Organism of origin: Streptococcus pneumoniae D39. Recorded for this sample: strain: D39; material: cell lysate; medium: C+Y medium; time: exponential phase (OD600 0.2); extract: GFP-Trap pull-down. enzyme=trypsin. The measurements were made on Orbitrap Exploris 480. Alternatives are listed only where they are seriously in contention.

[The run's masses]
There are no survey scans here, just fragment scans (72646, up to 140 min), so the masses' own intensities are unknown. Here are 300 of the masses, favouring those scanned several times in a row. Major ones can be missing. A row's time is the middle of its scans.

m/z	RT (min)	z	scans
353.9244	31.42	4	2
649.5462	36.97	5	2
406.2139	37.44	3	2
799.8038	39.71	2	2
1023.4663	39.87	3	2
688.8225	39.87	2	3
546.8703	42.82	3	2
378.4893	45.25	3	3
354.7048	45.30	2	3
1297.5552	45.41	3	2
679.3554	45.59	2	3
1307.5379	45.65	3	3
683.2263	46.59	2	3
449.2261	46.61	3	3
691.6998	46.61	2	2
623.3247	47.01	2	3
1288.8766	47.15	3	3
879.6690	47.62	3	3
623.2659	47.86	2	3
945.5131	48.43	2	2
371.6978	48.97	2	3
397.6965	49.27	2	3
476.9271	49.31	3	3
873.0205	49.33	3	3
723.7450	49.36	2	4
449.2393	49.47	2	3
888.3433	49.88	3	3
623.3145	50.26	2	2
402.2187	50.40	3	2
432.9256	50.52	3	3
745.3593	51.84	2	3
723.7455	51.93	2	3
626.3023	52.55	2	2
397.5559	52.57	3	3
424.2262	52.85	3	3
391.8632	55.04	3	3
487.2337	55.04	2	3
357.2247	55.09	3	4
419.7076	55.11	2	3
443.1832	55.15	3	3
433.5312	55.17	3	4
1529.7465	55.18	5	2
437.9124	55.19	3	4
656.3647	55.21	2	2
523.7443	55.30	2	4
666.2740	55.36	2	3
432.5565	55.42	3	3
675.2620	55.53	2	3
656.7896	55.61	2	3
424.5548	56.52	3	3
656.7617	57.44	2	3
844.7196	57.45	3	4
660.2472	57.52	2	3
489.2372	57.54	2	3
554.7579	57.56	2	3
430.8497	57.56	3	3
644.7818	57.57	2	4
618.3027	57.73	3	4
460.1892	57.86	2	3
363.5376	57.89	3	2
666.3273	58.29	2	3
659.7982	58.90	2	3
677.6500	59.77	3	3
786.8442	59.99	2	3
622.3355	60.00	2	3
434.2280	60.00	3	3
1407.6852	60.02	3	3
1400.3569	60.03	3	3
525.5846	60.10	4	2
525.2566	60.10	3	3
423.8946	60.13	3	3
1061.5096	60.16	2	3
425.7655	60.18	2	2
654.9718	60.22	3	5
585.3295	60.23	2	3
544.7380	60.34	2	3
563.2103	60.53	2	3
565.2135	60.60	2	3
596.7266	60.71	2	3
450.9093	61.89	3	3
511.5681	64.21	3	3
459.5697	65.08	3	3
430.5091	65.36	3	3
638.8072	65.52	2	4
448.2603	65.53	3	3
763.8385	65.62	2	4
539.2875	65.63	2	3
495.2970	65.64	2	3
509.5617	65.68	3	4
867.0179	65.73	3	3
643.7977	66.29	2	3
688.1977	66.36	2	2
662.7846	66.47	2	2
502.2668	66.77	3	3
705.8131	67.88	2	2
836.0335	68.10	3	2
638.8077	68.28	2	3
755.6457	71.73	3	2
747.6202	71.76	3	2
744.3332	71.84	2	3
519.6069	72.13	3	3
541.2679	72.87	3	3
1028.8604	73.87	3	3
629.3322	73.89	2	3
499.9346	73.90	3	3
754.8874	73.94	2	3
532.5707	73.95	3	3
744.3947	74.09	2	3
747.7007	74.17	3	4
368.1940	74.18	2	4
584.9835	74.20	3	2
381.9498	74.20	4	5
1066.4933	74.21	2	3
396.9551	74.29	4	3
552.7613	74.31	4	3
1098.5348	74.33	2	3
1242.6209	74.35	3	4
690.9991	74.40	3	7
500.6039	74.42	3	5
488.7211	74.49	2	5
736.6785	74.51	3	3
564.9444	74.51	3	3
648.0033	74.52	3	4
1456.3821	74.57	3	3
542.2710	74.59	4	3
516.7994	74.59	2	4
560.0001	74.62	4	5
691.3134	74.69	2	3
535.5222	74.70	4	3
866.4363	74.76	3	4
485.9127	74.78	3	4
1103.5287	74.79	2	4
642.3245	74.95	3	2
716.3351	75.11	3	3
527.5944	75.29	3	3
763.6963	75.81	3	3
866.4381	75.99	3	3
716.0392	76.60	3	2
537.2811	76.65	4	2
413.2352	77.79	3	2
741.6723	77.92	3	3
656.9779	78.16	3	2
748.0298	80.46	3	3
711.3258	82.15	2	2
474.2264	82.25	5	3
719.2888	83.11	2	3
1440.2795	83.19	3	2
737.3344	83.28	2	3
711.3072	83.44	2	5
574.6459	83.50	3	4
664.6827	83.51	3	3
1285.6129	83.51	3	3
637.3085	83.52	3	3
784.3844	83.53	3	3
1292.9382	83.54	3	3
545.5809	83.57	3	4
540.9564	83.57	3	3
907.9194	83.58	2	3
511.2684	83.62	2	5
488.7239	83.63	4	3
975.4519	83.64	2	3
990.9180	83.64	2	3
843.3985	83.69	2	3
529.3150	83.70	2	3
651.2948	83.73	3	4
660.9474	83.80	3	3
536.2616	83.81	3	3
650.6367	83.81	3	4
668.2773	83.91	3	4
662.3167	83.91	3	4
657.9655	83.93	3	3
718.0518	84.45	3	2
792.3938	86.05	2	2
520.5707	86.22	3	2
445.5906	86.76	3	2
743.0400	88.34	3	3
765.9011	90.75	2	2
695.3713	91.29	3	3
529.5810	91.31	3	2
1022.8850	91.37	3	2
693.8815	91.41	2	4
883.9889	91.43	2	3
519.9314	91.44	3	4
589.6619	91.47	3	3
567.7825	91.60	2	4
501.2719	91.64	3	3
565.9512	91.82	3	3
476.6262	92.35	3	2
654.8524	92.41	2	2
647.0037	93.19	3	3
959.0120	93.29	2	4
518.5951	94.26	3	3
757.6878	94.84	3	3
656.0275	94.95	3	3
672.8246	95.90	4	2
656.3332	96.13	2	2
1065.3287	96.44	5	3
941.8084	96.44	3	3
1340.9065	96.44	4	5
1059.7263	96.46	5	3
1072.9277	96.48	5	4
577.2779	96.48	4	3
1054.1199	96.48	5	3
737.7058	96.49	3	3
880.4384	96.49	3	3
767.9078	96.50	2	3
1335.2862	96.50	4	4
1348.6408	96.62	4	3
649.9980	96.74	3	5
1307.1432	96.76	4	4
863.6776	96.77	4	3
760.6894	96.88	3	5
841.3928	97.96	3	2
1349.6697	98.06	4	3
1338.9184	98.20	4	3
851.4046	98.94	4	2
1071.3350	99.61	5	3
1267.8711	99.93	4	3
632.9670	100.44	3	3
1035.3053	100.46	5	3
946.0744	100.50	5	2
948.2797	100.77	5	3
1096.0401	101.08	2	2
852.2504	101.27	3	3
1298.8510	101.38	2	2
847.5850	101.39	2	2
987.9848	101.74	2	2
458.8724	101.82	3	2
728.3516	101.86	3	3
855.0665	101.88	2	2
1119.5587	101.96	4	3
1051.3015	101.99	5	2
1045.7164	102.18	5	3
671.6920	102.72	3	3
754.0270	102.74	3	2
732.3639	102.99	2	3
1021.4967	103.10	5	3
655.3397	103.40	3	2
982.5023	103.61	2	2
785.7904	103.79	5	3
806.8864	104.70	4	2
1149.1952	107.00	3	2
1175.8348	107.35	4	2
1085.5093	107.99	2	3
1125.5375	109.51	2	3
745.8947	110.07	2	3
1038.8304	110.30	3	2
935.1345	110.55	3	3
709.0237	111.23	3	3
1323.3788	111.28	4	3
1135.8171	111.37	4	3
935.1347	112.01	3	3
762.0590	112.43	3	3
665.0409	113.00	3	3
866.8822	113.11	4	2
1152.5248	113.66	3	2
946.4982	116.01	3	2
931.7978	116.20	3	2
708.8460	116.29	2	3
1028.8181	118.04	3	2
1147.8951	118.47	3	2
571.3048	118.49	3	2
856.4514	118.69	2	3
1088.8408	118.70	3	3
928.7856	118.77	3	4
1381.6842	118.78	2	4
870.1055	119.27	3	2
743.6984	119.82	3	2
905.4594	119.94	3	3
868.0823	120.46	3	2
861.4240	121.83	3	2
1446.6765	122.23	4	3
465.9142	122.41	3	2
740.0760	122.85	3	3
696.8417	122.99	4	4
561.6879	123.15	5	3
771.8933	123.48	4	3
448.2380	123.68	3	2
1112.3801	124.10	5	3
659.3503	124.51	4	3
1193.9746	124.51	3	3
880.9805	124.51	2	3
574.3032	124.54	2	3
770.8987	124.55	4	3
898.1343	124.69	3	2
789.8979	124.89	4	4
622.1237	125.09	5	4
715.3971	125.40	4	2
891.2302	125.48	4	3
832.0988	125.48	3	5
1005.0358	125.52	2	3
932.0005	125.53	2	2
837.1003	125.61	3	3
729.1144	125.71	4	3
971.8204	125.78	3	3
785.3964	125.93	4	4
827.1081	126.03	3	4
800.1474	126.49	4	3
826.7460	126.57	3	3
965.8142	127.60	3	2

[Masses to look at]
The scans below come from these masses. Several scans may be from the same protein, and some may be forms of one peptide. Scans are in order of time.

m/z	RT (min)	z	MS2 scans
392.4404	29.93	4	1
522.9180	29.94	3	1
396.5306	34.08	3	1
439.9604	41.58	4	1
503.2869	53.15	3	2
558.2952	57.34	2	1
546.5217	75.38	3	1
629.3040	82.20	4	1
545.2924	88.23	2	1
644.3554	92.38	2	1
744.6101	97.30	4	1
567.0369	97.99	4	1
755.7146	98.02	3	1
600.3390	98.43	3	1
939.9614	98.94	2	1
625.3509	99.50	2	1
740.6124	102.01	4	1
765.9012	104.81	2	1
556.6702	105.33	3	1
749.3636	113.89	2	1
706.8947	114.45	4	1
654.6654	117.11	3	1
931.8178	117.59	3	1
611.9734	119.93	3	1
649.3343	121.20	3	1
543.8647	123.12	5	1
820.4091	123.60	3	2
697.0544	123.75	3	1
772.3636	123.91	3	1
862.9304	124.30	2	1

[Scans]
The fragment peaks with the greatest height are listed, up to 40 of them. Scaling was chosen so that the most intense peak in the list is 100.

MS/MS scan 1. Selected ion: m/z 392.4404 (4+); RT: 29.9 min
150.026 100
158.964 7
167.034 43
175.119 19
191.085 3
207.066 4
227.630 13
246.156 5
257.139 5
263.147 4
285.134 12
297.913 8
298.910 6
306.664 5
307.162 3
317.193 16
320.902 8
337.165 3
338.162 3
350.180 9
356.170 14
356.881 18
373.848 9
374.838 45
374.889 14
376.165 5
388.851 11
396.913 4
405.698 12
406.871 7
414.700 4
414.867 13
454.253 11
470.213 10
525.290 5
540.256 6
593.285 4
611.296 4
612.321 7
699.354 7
Best hit: AFHPSAQESSAHAAR
Reliability: almost certain
From: Aldehyde-alcohol dehydrogenase (adhE, A0A0H2ZM56)
Ions assigned:
y1	175.119
y2	246.156
y3	317.193
y4	454.253
y4++	227.630
y5	525.290
y5++	263.147
y6	612.321
y6++	306.664
y7	699.354
y7++	350.180
y8++	414.700
b3	356.170
b5	540.256
b6	611.296
y8-H2O++	405.698
y9-NH3++	470.213
b3-H2O	338.162
b6-H2O	593.285

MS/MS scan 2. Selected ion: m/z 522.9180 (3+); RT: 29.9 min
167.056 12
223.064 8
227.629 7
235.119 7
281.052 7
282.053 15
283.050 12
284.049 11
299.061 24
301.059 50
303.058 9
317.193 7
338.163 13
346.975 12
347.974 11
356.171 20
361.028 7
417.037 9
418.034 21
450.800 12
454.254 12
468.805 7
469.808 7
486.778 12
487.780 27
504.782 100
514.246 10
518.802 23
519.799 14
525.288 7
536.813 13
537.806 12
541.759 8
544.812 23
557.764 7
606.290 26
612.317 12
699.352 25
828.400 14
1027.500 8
The same neutral mass as scan 1, in a different charge state and at about the same time. The peaks in common include scan 1's b3, y3, y4, y4++, y5, y6 and y7.
Best hit: AFHPSAQESSAHAAR
Reliability: almost certain
From: Aldehyde-alcohol dehydrogenase (adhE, A0A0H2ZM56)
Ions assigned:
y3	317.193
y4	454.254
y4++	227.629
y5	525.288
y6	612.317
y7	699.352
y8	828.400
y10++	514.246
y11++	557.764
y12++	606.290
b3	356.171
b3-H2O	338.163

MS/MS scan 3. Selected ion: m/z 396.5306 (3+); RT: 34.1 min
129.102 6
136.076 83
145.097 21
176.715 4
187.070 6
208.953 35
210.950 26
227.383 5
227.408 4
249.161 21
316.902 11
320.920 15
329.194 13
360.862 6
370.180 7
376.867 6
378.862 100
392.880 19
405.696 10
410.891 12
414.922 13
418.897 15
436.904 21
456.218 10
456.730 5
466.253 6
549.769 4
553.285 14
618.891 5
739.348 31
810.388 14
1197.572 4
Best hit: YLTAGESHGPR
Reliability: almost certain
From: Chorismate synthase (aroC, Q04JX3)
Ions assigned:
y3	329.194
y4	466.253
y5	553.285
y7	739.348
y7++	370.180
y8	810.388
y8++	405.696
y9++	456.218
a2	249.161
Imm-Y	136.076

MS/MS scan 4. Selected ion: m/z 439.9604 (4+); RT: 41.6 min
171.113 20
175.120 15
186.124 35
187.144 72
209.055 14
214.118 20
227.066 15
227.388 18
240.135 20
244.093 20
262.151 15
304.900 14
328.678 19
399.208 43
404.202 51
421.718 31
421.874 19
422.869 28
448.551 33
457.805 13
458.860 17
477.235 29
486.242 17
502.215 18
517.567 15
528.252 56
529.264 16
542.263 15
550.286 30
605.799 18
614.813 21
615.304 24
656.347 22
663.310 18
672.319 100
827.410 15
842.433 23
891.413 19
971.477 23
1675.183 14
Best hit: DQGIDEKEWKEHSR
Reliability: almost certain
From: Aldehyde-alcohol dehydrogenase (adhE, A0A0H2ZM56)
Ions assigned:
y1	175.120
y2	262.151
y3	399.208
y4	528.252
y5	656.347
y5++	328.678
y6	842.433
y6++	421.718
y7	971.477
y7++	486.242
y8++	550.286
y9++	614.813
y10++	672.319
y10+++	448.551
b2	244.093
b10++	615.304
y7-H2O++	477.235
y9-H2O++	605.799
y10-H2O++	663.310
b2-NH3	227.066
GI internal	171.113
DEKE internal	502.215

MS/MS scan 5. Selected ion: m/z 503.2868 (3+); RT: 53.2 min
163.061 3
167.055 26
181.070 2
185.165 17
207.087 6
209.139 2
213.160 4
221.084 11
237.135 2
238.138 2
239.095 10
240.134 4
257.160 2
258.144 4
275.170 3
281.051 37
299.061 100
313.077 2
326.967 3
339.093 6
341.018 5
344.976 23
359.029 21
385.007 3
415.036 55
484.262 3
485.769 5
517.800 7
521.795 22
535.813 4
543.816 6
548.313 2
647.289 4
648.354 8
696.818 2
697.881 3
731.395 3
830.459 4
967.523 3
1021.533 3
Best hit: LVAEKHVDELVQK
Reliability: highly likely
From: Aldehyde-alcohol dehydrogenase (adhE, A0A0H2ZM56)
Ions assigned:
y2	275.170
y6	731.395
y7	830.459
y8	967.523
y8++	484.262
y9++	548.313
y11++	648.354
y12++	697.881
b2	213.160
b9	1021.533
y2-H2O	257.160
y2-NH3	258.144
a2	185.165

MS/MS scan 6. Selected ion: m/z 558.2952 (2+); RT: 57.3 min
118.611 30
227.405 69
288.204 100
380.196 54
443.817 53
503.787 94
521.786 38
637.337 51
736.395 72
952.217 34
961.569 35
Best hit: LEHVAYDIR
Reliability: highly likely
From: alanine transaminase (SPD_1791, A0A0H2ZPC0)
Ions assigned:
y2	288.204
y5	637.337
y6	736.395
b3	380.196

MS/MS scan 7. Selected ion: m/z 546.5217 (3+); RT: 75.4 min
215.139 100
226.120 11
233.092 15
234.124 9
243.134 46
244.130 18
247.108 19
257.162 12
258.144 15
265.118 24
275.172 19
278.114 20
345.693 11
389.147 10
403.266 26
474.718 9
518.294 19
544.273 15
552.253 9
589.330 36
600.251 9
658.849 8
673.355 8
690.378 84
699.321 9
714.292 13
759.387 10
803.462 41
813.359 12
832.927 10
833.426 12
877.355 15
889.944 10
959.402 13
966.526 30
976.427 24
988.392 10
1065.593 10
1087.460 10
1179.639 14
Best hit: unidentified

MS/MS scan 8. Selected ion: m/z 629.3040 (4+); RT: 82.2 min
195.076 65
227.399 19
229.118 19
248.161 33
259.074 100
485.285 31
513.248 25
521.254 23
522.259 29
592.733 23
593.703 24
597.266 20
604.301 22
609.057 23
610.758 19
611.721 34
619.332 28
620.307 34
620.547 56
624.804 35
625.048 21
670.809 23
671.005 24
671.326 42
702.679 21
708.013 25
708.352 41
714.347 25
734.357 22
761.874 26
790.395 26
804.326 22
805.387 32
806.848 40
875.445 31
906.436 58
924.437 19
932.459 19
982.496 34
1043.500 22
Best hit: QM(+15.99)VEFNGLGHSAAIHTADEELTK
Reliability: almost certain
From: Aldehyde-alcohol dehydrogenase (adhE, A0A0H2ZM56)
Ions assigned:
y2	248.161
y5	619.332
y6	734.357
y7	805.387
y8	906.436
y9	1043.500
y9++	522.259
y14++	761.874
y15++	790.395
y17++	875.445
y18++	932.459
y19+++	671.005
y9-H2O++	513.248
b2-NH3	259.074
b7-H2O	804.326
b13-H2O++	670.809
precursor-H2O++++	624.804
precursor-NH3++++	625.048
VE internal	229.118

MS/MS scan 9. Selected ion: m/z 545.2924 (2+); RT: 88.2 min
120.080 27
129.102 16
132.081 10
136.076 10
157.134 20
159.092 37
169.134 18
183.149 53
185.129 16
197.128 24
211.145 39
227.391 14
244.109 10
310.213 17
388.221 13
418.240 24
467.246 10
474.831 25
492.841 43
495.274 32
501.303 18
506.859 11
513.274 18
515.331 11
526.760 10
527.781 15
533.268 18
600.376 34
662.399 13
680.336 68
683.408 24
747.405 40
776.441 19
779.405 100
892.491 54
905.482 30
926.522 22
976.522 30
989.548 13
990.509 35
Best hit: VGWM(+15.99)VLSGPK
Reliability: almost certain
From: alanine transaminase (SPD_1791, A0A0H2ZPC0)
Ions assigned:
y4	388.221
y5	501.303
y6	600.376
y7	747.405
y8++	467.246
y9	990.509
y7-CH4SO	683.408
a2	129.102
Imm-W	159.092

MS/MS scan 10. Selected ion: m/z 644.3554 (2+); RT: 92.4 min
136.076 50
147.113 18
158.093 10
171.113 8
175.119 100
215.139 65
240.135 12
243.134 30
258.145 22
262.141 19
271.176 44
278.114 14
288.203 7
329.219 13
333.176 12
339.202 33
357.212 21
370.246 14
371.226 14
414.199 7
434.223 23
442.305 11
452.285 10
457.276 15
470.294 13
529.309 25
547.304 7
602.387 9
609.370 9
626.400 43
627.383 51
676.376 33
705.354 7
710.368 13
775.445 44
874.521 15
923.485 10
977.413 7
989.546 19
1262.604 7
Best hit: LGQDVVFPGVTR
Reliability: almost certain
From: Phosphoglycerate kinase (pgk, Q04LZ5)
Ions assigned:
y1	175.119
y5	529.309
y6	676.376
y7	775.445
y8	874.521
y9	989.546
b2	171.113
b4	414.199
y1-NH3	158.093
a3	271.176
GVT-H2O internal	240.135
GVT internal	258.145

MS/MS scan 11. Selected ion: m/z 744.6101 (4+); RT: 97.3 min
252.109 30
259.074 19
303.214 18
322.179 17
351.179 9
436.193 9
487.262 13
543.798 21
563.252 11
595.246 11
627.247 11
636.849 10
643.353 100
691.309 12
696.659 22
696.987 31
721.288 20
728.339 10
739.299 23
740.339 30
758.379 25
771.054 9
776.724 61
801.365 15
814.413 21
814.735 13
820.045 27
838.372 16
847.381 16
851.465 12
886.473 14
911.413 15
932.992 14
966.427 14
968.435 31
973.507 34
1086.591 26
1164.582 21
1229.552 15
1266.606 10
Best hit: QM(+15.99)VEFNGLGHSAAIHTADEELTKEFGK
Reliability: about even
From: Aldehyde-alcohol dehydrogenase (adhE, A0A0H2ZM56), if the peptide is right
Ions assigned:
y11	1266.606
b2-NH3	259.074

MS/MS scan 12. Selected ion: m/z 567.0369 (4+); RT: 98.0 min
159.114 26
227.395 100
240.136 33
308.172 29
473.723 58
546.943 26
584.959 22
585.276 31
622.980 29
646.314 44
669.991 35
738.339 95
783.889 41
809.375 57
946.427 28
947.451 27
Best hit: ASVAALDAHGELALHAFEETGR
Reliability: highly likely
From: Aldehyde-alcohol dehydrogenase (adhE, A0A0H2ZM56)
Ions assigned:
y6	738.339
y7	809.375
y8	946.427
y8++	473.723
y14++	783.889
y16+++	584.959
y18+++	646.314
y19+++	669.991
b3-H2O	240.136

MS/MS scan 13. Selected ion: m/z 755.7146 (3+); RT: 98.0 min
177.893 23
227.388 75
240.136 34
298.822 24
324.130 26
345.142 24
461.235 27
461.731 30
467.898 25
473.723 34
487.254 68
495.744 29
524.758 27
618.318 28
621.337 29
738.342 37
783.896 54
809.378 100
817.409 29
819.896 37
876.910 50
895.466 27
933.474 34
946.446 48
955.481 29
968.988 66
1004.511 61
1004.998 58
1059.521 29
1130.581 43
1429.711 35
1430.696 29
Same neutral mass as scan 12, in a different charge state and at about the same time. Recurring here: scan 12's y6, y7, y8, y8++ and y14++.
Best hit: ASVAALDAHGELALHAFEETGR
Reliability: almost certain
From: Aldehyde-alcohol dehydrogenase (adhE, A0A0H2ZM56)
Ions assigned:
y6	738.342
y7	809.378
y8	946.446
y8++	473.723
y9	1059.521
y10	1130.581
y13	1429.711
y14++	783.896
y16++	876.910
y17++	933.474
y18++	968.988
y19++	1004.511
b3-H2O	240.136
DAH internal	324.130

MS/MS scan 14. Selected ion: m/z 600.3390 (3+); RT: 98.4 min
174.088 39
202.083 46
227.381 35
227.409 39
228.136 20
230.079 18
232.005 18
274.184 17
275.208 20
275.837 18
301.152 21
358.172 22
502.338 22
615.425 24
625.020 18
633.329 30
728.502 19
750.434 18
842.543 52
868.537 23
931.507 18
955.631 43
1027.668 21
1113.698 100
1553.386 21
Best hit: NSVGDNVSAINLLNIKK
Reliability: almost certain
From: Aldehyde-alcohol dehydrogenase (adhE, A0A0H2ZM56)
Ions assigned:
y2	275.208
y4	502.338
y5	615.425
y6	728.502
y7	842.543
y8	955.631
y10	1113.698
b2	202.083
b3	301.152
b4	358.172
a2	174.088
IN internal	228.136
DN internal	230.079

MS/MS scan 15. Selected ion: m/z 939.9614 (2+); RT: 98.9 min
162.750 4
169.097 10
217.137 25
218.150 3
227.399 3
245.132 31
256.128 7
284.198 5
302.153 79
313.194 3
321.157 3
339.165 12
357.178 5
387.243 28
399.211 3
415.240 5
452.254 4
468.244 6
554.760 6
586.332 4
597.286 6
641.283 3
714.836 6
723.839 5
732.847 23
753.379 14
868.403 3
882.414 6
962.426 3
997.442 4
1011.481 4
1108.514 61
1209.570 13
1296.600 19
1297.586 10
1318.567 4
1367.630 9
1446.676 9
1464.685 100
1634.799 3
Best hit: MLGLPASTPEEGVESYAK
Reliability: almost certain
From: Aldehyde-alcohol dehydrogenase (adhE, A0A0H2ZM56)
Ions assigned:
y2	218.150
y4	468.244
y5	597.286
y7	753.379
y8	882.414
y10	1108.514
y10++	554.760
y11	1209.570
y12	1296.600
y13	1367.630
y14	1464.685
y14++	732.847
y16	1634.799
b2	245.132
b3	302.153
b4	415.240
y14-H2O	1446.676
y14-H2O++	723.839
a2	217.137
a4	387.243
PA internal	169.097
PAS internal	256.128
LGL internal	284.198
PAST internal	357.178

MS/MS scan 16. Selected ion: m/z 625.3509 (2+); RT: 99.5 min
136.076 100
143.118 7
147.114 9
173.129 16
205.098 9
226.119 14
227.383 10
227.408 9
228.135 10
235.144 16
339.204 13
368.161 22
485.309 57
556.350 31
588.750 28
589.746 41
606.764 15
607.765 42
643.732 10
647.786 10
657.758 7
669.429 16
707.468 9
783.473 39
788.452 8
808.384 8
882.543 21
Best hit: FGYVNLAPQIK
Reliability: almost certain
From: rRNA (Guanine-N1-)-methyltransferase (rrmA, A0A0H2ZQC5)
Ions assigned:
y1	147.114
y4	485.309
y5	556.350
y6	669.429
y7	783.473
y8	882.543
b2	205.098
b3	368.161
PQ internal	226.119
NL internal	228.135
PQI internal	339.204
Imm-Y	136.076

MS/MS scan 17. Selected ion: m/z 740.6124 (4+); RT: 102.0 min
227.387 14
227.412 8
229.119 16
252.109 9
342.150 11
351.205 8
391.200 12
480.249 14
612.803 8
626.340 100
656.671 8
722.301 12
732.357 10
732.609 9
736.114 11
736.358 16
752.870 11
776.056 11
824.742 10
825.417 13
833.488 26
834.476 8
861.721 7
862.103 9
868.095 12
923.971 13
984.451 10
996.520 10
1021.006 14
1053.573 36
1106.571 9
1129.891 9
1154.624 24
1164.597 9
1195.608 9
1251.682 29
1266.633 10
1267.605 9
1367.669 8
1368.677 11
Best hit: QMVEFNGLGHSAAIHTADEELTKEFGK
Reliability: highly likely
From: Aldehyde-alcohol dehydrogenase (adhE, A0A0H2ZM56)
Ions assigned:
y3	351.205
y4	480.249
y10	1195.608
y11	1266.633
y12	1367.669
y13++	752.870
y17++	923.971
y19++	1021.006
y23+++	824.742
b3-NH3	342.150
precursor-H2O++++	736.114
precursor-NH3++++	736.358
y12 iso1	1368.677

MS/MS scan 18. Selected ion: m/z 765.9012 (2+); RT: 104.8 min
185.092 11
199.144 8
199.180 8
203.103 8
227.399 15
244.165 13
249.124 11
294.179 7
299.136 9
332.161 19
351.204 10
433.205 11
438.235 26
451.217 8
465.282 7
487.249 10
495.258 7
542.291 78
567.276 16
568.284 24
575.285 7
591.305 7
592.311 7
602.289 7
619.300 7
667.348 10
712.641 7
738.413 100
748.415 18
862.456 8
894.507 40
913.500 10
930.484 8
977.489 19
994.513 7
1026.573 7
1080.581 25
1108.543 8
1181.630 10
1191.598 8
Best hit: TTFTWGVPVPSNPK
Reliability: almost certain
From: Methionine--tRNA ligase (metG, P67580)
Ions assigned:
y2	244.165
y5	542.291
y7	738.413
y9	894.507
y10	1080.581
y11	1181.630
b2	203.103
b4	451.217
b2-H2O	185.092
b3-H2O	332.161
b4-H2O	433.205
TF internal	249.124
PVP internal	294.179
PSN internal	299.136
PVPSN internal	495.258
PVPSNP internal	592.311

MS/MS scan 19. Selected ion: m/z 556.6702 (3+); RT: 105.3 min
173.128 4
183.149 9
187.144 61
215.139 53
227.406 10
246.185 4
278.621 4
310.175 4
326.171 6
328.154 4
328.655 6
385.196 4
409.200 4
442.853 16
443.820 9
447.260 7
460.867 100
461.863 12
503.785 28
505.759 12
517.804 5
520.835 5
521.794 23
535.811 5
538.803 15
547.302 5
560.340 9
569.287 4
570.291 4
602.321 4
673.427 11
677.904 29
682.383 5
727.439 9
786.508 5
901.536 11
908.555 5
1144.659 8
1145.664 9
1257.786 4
Best hit: TLVPLDKDIIINSVK
Reliability: almost certain
From: Acetoin dehydrogenase, E1 component, beta subunit, putative (SPD_1027, A0A0H2ZQ55)
Ions assigned:
y2	246.185
y4	447.260
y5	560.340
y6	673.427
y7	786.508
y8	901.536
y10	1144.659
y12++	677.904
y13++	727.439
b2	215.139
a2	187.144
PLD internal	326.171
PLDKDI internal	682.383
y10 iso1	1145.664

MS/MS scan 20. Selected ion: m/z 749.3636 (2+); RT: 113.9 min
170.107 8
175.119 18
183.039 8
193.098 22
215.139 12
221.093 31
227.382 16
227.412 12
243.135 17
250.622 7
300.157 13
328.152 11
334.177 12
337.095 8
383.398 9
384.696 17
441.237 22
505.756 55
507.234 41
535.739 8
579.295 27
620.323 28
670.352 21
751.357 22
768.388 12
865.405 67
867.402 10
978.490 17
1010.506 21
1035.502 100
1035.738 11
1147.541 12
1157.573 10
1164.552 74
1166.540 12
Best hit: GYIEGLNMLSNMR
Reliability: almost certain
From: alanine transaminase (SPD_1791, A0A0H2ZPC0)
Ions assigned:
y1	175.119
y4	507.234
y5	620.323
y6	751.357
y7	865.405
y8	978.490
y9	1035.502
y10	1164.552
b2	221.093
b3	334.177
y10-NH3	1147.541
a2	193.098
IE-CO internal	215.139
IE internal	243.135
IEG internal	300.157

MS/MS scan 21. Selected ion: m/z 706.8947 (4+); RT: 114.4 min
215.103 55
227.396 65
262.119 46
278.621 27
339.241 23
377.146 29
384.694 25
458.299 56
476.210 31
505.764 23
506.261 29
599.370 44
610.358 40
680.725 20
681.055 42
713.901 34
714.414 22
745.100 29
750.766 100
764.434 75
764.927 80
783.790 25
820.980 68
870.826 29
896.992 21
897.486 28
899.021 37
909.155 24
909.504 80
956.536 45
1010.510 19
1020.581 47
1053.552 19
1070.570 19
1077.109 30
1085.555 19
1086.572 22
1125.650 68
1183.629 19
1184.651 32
Best hit: VDFNVPLKDGVITNDNRITAALPTIK
Reliability: almost certain
From: Phosphoglycerate kinase (pgk, Q04LZ5)
Ions assigned:
y4	458.299
y11++	599.370
y13++	713.901
y14++	764.434
y15++	820.980
y17++	899.021
y18++	956.536
y19++	1020.581
y19+++	680.725
y20++	1077.109
y21++	1125.650
y21+++	750.766
y22+++	783.790
y24+++	870.826
y25+++	909.155
b2	215.103
b4	476.210
b10	1085.555
b11	1184.651
b9-H2O++	505.764
b9-NH3++	506.261
FN internal	262.119
PLK internal	339.241
DFN internal	377.146
PLKDGV internal	610.358
y19+++ iso1	681.055

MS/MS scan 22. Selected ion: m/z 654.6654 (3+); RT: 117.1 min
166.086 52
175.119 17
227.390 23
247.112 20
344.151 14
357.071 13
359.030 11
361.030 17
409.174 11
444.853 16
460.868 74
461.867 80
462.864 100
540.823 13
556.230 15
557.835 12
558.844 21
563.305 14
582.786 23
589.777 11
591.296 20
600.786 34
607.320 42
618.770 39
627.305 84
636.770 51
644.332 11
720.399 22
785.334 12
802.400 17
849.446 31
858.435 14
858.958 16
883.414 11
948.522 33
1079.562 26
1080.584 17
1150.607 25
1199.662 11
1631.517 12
Best hit: VM(+15.99)IVTDHAMVELGFLDR
Reliability: almost certain
From: Aldehyde-alcohol dehydrogenase (adhE, A0A0H2ZM56)
Ions assigned:
y1	175.119
y5	607.320
y6	720.399
y7	849.446
y8	948.522
y9	1079.562
y10	1150.607
y11++	644.332
y15++	858.435
b2	247.112

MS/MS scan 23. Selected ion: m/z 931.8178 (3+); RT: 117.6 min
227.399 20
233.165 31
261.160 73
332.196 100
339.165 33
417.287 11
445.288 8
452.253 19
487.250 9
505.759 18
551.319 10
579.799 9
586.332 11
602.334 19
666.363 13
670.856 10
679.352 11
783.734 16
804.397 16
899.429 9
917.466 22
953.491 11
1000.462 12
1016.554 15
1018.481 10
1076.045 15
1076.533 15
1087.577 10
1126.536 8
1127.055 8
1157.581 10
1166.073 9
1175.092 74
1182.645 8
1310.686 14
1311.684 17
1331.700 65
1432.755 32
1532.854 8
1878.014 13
Best hit: FIAIPTTSGTGSEVTPFAVISDKANNR
Reliability: highly likely
From: Aldehyde-alcohol dehydrogenase (adhE, A0A0H2ZM56)
Ions assigned:
y5	602.334
y7	804.397
y8	917.466
y9	1016.554
y10	1087.577
y12	1331.700
y12++	666.363
y13	1432.755
y18++	953.491
y21++	1076.045
y23++	1175.092
b2	261.160
b3	332.196
b4	445.288
y23-H2O++	1166.073
a2	233.165
a4	417.287

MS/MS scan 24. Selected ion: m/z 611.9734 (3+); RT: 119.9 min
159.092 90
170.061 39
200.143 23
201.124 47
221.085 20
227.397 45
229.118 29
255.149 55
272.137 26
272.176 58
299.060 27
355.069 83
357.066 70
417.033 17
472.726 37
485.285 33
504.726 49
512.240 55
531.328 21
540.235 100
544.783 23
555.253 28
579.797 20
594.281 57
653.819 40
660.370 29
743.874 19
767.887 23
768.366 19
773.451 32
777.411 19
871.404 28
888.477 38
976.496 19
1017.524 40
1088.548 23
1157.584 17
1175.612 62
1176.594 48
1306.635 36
Best hit: WLDIMSAEDIEDRLK
Reliability: almost certain
From: Chorismate synthase (aroC, Q04JX3)
Ions assigned:
y4	531.328
y5	660.370
y6	773.451
y7	888.477
y8	1017.524
y9	1088.548
y9++	544.783
y10	1175.612
y11	1306.635
y11++	653.819
y13++	767.887
y10-H2O	1157.584
y10-NH3++	579.797
a2	272.176
Imm-W	159.092

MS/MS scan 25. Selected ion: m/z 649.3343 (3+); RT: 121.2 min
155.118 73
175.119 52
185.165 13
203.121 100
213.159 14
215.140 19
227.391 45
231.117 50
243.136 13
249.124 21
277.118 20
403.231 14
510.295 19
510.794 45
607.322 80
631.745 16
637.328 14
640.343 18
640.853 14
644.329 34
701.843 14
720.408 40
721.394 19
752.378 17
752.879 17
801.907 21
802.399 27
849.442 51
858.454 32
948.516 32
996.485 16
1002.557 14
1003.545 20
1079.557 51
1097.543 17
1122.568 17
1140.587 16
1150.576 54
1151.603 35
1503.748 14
Against scan 22, this peptide measures about 15.99 Da lighter. Recurring here: that scan's y1, y5, y6, y7, y8, y9, y11++ and y15++. Shifted by that mass: that scan's b2 to 231.117.
Best hit: VMIVTDHAMVELGFLDR
Reliability: almost certain
From: Aldehyde-alcohol dehydrogenase (adhE, A0A0H2ZM56)
Ions assigned:
y1	175.119
y3	403.231
y5	607.322
y6	720.408
y7	849.442
y8	948.516
y9	1079.557
y10	1150.576
y11++	644.329
y12++	701.843
y13	1503.748
y13++	752.378
y14++	801.907
y15++	858.454
b2	231.117
b10	1097.543
a2	203.121
IV-CO internal	185.165
IV internal	213.159
EL-CO internal	215.140
EL internal	243.136
y13++ iso1	752.879

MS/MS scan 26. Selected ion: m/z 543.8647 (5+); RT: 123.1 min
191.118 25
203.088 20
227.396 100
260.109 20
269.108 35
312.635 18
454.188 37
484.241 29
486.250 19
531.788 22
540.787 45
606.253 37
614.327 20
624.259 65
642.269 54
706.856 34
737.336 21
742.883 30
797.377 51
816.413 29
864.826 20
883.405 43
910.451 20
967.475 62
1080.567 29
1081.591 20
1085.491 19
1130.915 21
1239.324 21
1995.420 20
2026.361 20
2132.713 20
Best hit: MHNASTIAGMAFANAFLGISHSMAHK
Reliability: highly likely
From: Aldehyde-alcohol dehydrogenase (adhE, A0A0H2ZM56)
Ions assigned:
y4	486.250
y7	797.377
y8	910.451
y9	967.475
y9++	484.241
y10	1080.567
y10++	540.787
y11++	614.327
y13++	706.856
y24+++	816.413
b2	269.108
b4	454.188
b6	642.269
b9	883.405
b11	1085.491
y10-H2O++	531.788
b6-H2O	624.259
b6-H2O++	312.635
b7-H2O	737.336
MA internal	203.088
AGM internal	260.109

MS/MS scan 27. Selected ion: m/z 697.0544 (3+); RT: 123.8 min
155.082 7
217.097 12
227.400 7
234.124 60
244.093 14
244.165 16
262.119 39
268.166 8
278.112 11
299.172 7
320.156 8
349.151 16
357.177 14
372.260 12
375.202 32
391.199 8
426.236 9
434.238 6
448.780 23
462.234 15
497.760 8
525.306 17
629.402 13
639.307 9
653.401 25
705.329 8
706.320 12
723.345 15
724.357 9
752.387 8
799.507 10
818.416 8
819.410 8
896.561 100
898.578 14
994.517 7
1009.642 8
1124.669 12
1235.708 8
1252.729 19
Best hit: NFIYNAIQDIPGLSAVKPK selected as M+1
Reliability: almost certain
From: alanine transaminase (SPD_1791, A0A0H2ZPC0)
Ions assigned:
y2	244.165
y3	372.260
y6	629.402
y8	799.507
y9	896.561
y9++	448.780
y10	1009.642
y11	1124.669
y12	1252.729
b2	262.119
b3	375.202
b6	723.345
y12-NH3	1235.708
b6-H2O	705.329
b6-NH3	706.320
b7-H2O	818.416
b7-NH3	819.410
a2	234.124
PG internal	155.082
QD internal	244.093
IPG internal	268.166
YN internal	278.112
NAI internal	299.172
YNA internal	349.151
IQD internal	357.177
IYN internal	391.199
PGLSA internal	426.236
IYNA internal	462.234
PGLSAV internal	525.306

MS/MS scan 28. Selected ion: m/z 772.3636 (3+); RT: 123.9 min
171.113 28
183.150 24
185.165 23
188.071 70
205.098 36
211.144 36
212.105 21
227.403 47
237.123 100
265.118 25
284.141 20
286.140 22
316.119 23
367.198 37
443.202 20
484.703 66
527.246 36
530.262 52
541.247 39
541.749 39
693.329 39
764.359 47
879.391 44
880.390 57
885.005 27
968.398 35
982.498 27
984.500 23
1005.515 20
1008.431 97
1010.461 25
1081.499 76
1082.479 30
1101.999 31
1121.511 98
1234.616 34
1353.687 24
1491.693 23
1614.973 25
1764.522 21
Best hit: LPMVDHMQEIIEDAYYGYK
Reliability: almost certain
From: Aldehyde-alcohol dehydrogenase (adhE, A0A0H2ZM56)
Ions assigned:
y3	367.198
y4	530.262
y6	764.359
y7	879.391
y8	1008.431
y9	1121.511
y10	1234.616
y12	1491.693
y14++	880.390
b2	211.144
b6	693.329
b9	1081.499
b9++	541.247
a2	183.150
b9++ iso1	541.749

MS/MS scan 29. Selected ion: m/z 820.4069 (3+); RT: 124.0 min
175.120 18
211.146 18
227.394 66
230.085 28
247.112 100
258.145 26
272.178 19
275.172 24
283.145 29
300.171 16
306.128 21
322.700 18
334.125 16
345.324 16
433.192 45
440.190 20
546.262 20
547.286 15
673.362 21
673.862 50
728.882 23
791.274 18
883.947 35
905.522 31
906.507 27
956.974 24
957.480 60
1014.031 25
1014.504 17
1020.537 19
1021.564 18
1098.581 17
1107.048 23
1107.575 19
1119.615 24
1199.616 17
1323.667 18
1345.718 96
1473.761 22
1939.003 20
Best hit: VM(+15.99)WLFYEQPEVDFRDLVQK selected as M+1
Reliability: about even
Other possibilities: VM(+15.99)WLFYEQ(+0.98)PEVDFRDLVQK (less likely)
From: Aldehyde-alcohol dehydrogenase (adhE, A0A0H2ZM56)
Ions assigned (first sequence):
y2	275.172
y7	905.522
y8	1020.537
y9	1119.615
y11	1345.718
y11++	673.362
y12	1473.761
y15++	956.974
b2	247.112
b3	433.192
y2-NH3	258.145
y12-NH3++	728.882
WL-CO internal	272.178
WL internal	300.171
M(+15.99)W-CO internal	306.128
M(+15.99)W internal	334.125
y11++ iso1	673.862
y15++ iso1	957.480

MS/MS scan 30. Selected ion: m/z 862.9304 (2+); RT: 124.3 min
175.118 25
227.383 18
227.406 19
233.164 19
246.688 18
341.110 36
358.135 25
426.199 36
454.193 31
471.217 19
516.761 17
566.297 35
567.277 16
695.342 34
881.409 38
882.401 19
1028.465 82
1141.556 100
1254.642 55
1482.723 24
Best hit: QNDLIIFADEIYDR
Reliability: almost certain
From: alanine transaminase (SPD_1791, A0A0H2ZPC0)
Ions assigned:
y1	175.118
y4	566.297
y5	695.342
y7	881.409
y8	1028.465
y9	1141.556
y10	1254.642
y12	1482.723
b3	358.135
b4	471.217
b3-NH3	341.110
b4-NH3	454.193
b5-NH3	567.277

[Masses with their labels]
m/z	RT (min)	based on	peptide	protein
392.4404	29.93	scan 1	AFHPSAQESSAHAAR	adhE
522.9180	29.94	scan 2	AFHPSAQESSAHAAR	adhE
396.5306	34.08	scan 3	YLTAGESHGPR	aroC
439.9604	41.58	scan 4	DQGIDEKEWKEHSR	adhE
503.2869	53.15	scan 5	LVAEKHVDELVQK	adhE
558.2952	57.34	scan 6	LEHVAYDIR	alanine transaminase (A0A0H2ZPC0)
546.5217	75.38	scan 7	no label	-
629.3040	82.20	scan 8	QM(+15.99)VEFNGLGHSAAIHTADEELTK	adhE
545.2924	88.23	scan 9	VGWM(+15.99)VLSGPK	alanine transaminase (A0A0H2ZPC0)
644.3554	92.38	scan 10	LGQDVVFPGVTR	pgk
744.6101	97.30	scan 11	QM(+15.99)VEFNGLGHSAAIHTADEELTKEFGK (uncertain)	adhE, if the peptide is right
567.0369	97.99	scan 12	ASVAALDAHGELALHAFEETGR	adhE
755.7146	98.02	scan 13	ASVAALDAHGELALHAFEETGR	adhE
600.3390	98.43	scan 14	NSVGDNVSAINLLNIKK	adhE
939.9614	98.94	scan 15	MLGLPASTPEEGVESYAK	adhE
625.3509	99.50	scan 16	FGYVNLAPQIK	rrmA
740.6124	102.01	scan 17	QMVEFNGLGHSAAIHTADEELTKEFGK	adhE
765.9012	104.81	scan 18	TTFTWGVPVPSNPK	metG
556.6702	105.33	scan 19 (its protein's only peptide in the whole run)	TLVPLDKDIIINSVK	Acetoin dehydrogenase, E1 component, beta subunit, putative (A0A0H2ZQ55) (rests on one peptide)
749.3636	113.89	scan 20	GYIEGLNMLSNMR	alanine transaminase (A0A0H2ZPC0)
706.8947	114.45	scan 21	VDFNVPLKDGVITNDNRITAALPTIK	pgk
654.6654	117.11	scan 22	VM(+15.99)IVTDHAMVELGFLDR	adhE
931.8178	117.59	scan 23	FIAIPTTSGTGSEVTPFAVISDKANNR	adhE
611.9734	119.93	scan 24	WLDIMSAEDIEDRLK	aroC
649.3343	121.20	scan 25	VMIVTDHAMVELGFLDR	adhE
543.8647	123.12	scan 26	MHNASTIAGMAFANAFLGISHSMAHK	adhE
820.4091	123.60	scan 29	VM(+15.99)WLFYEQPEVDFRDLVQK selected as M+1 (uncertain)	adhE
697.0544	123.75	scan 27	NFIYNAIQDIPGLSAVKPK selected as M+1	alanine transaminase (A0A0H2ZPC0)
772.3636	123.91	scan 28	LPMVDHMQEIIEDAYYGYK	adhE
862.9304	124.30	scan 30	QNDLIIFADEIYDR	alanine transaminase (A0A0H2ZPC0)

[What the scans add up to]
- Scans 1, 2, 4, 5, 8, 12, 13, 14, 15, 17, 22, 23, 25, 26, 28 and 29: 13 peptides of Aldehyde-alcohol dehydrogenase (adhE, A0A0H2ZM56). These scans cover residues 14-26, 49-70, 148-162, 378-404, 443-459, 495-511, 569-587, 607-633, 716-741, 793-810, 827-840 and 858-876 of its 883 residues. Scan 11 may belong here too.
- Scans 3 and 24: 2 peptides of Chorismate synthase (aroC, Q04JX3). These scans cover residues 3-13 and 84-98 of its 388 residues.
- Scans 6, 9, 20, 27 and 30: 5 peptides of alanine transaminase (SPD_1791, A0A0H2ZPC0). These scans cover residues 10-18, 199-212, 249-258, 263-275 and 311-329 of its 404 residues.
- Scans 10 and 21: 2 peptides of Phosphoglycerate kinase (pgk, Q04LZ5). These scans cover residues 20-45 and 85-96 of its 398 residues.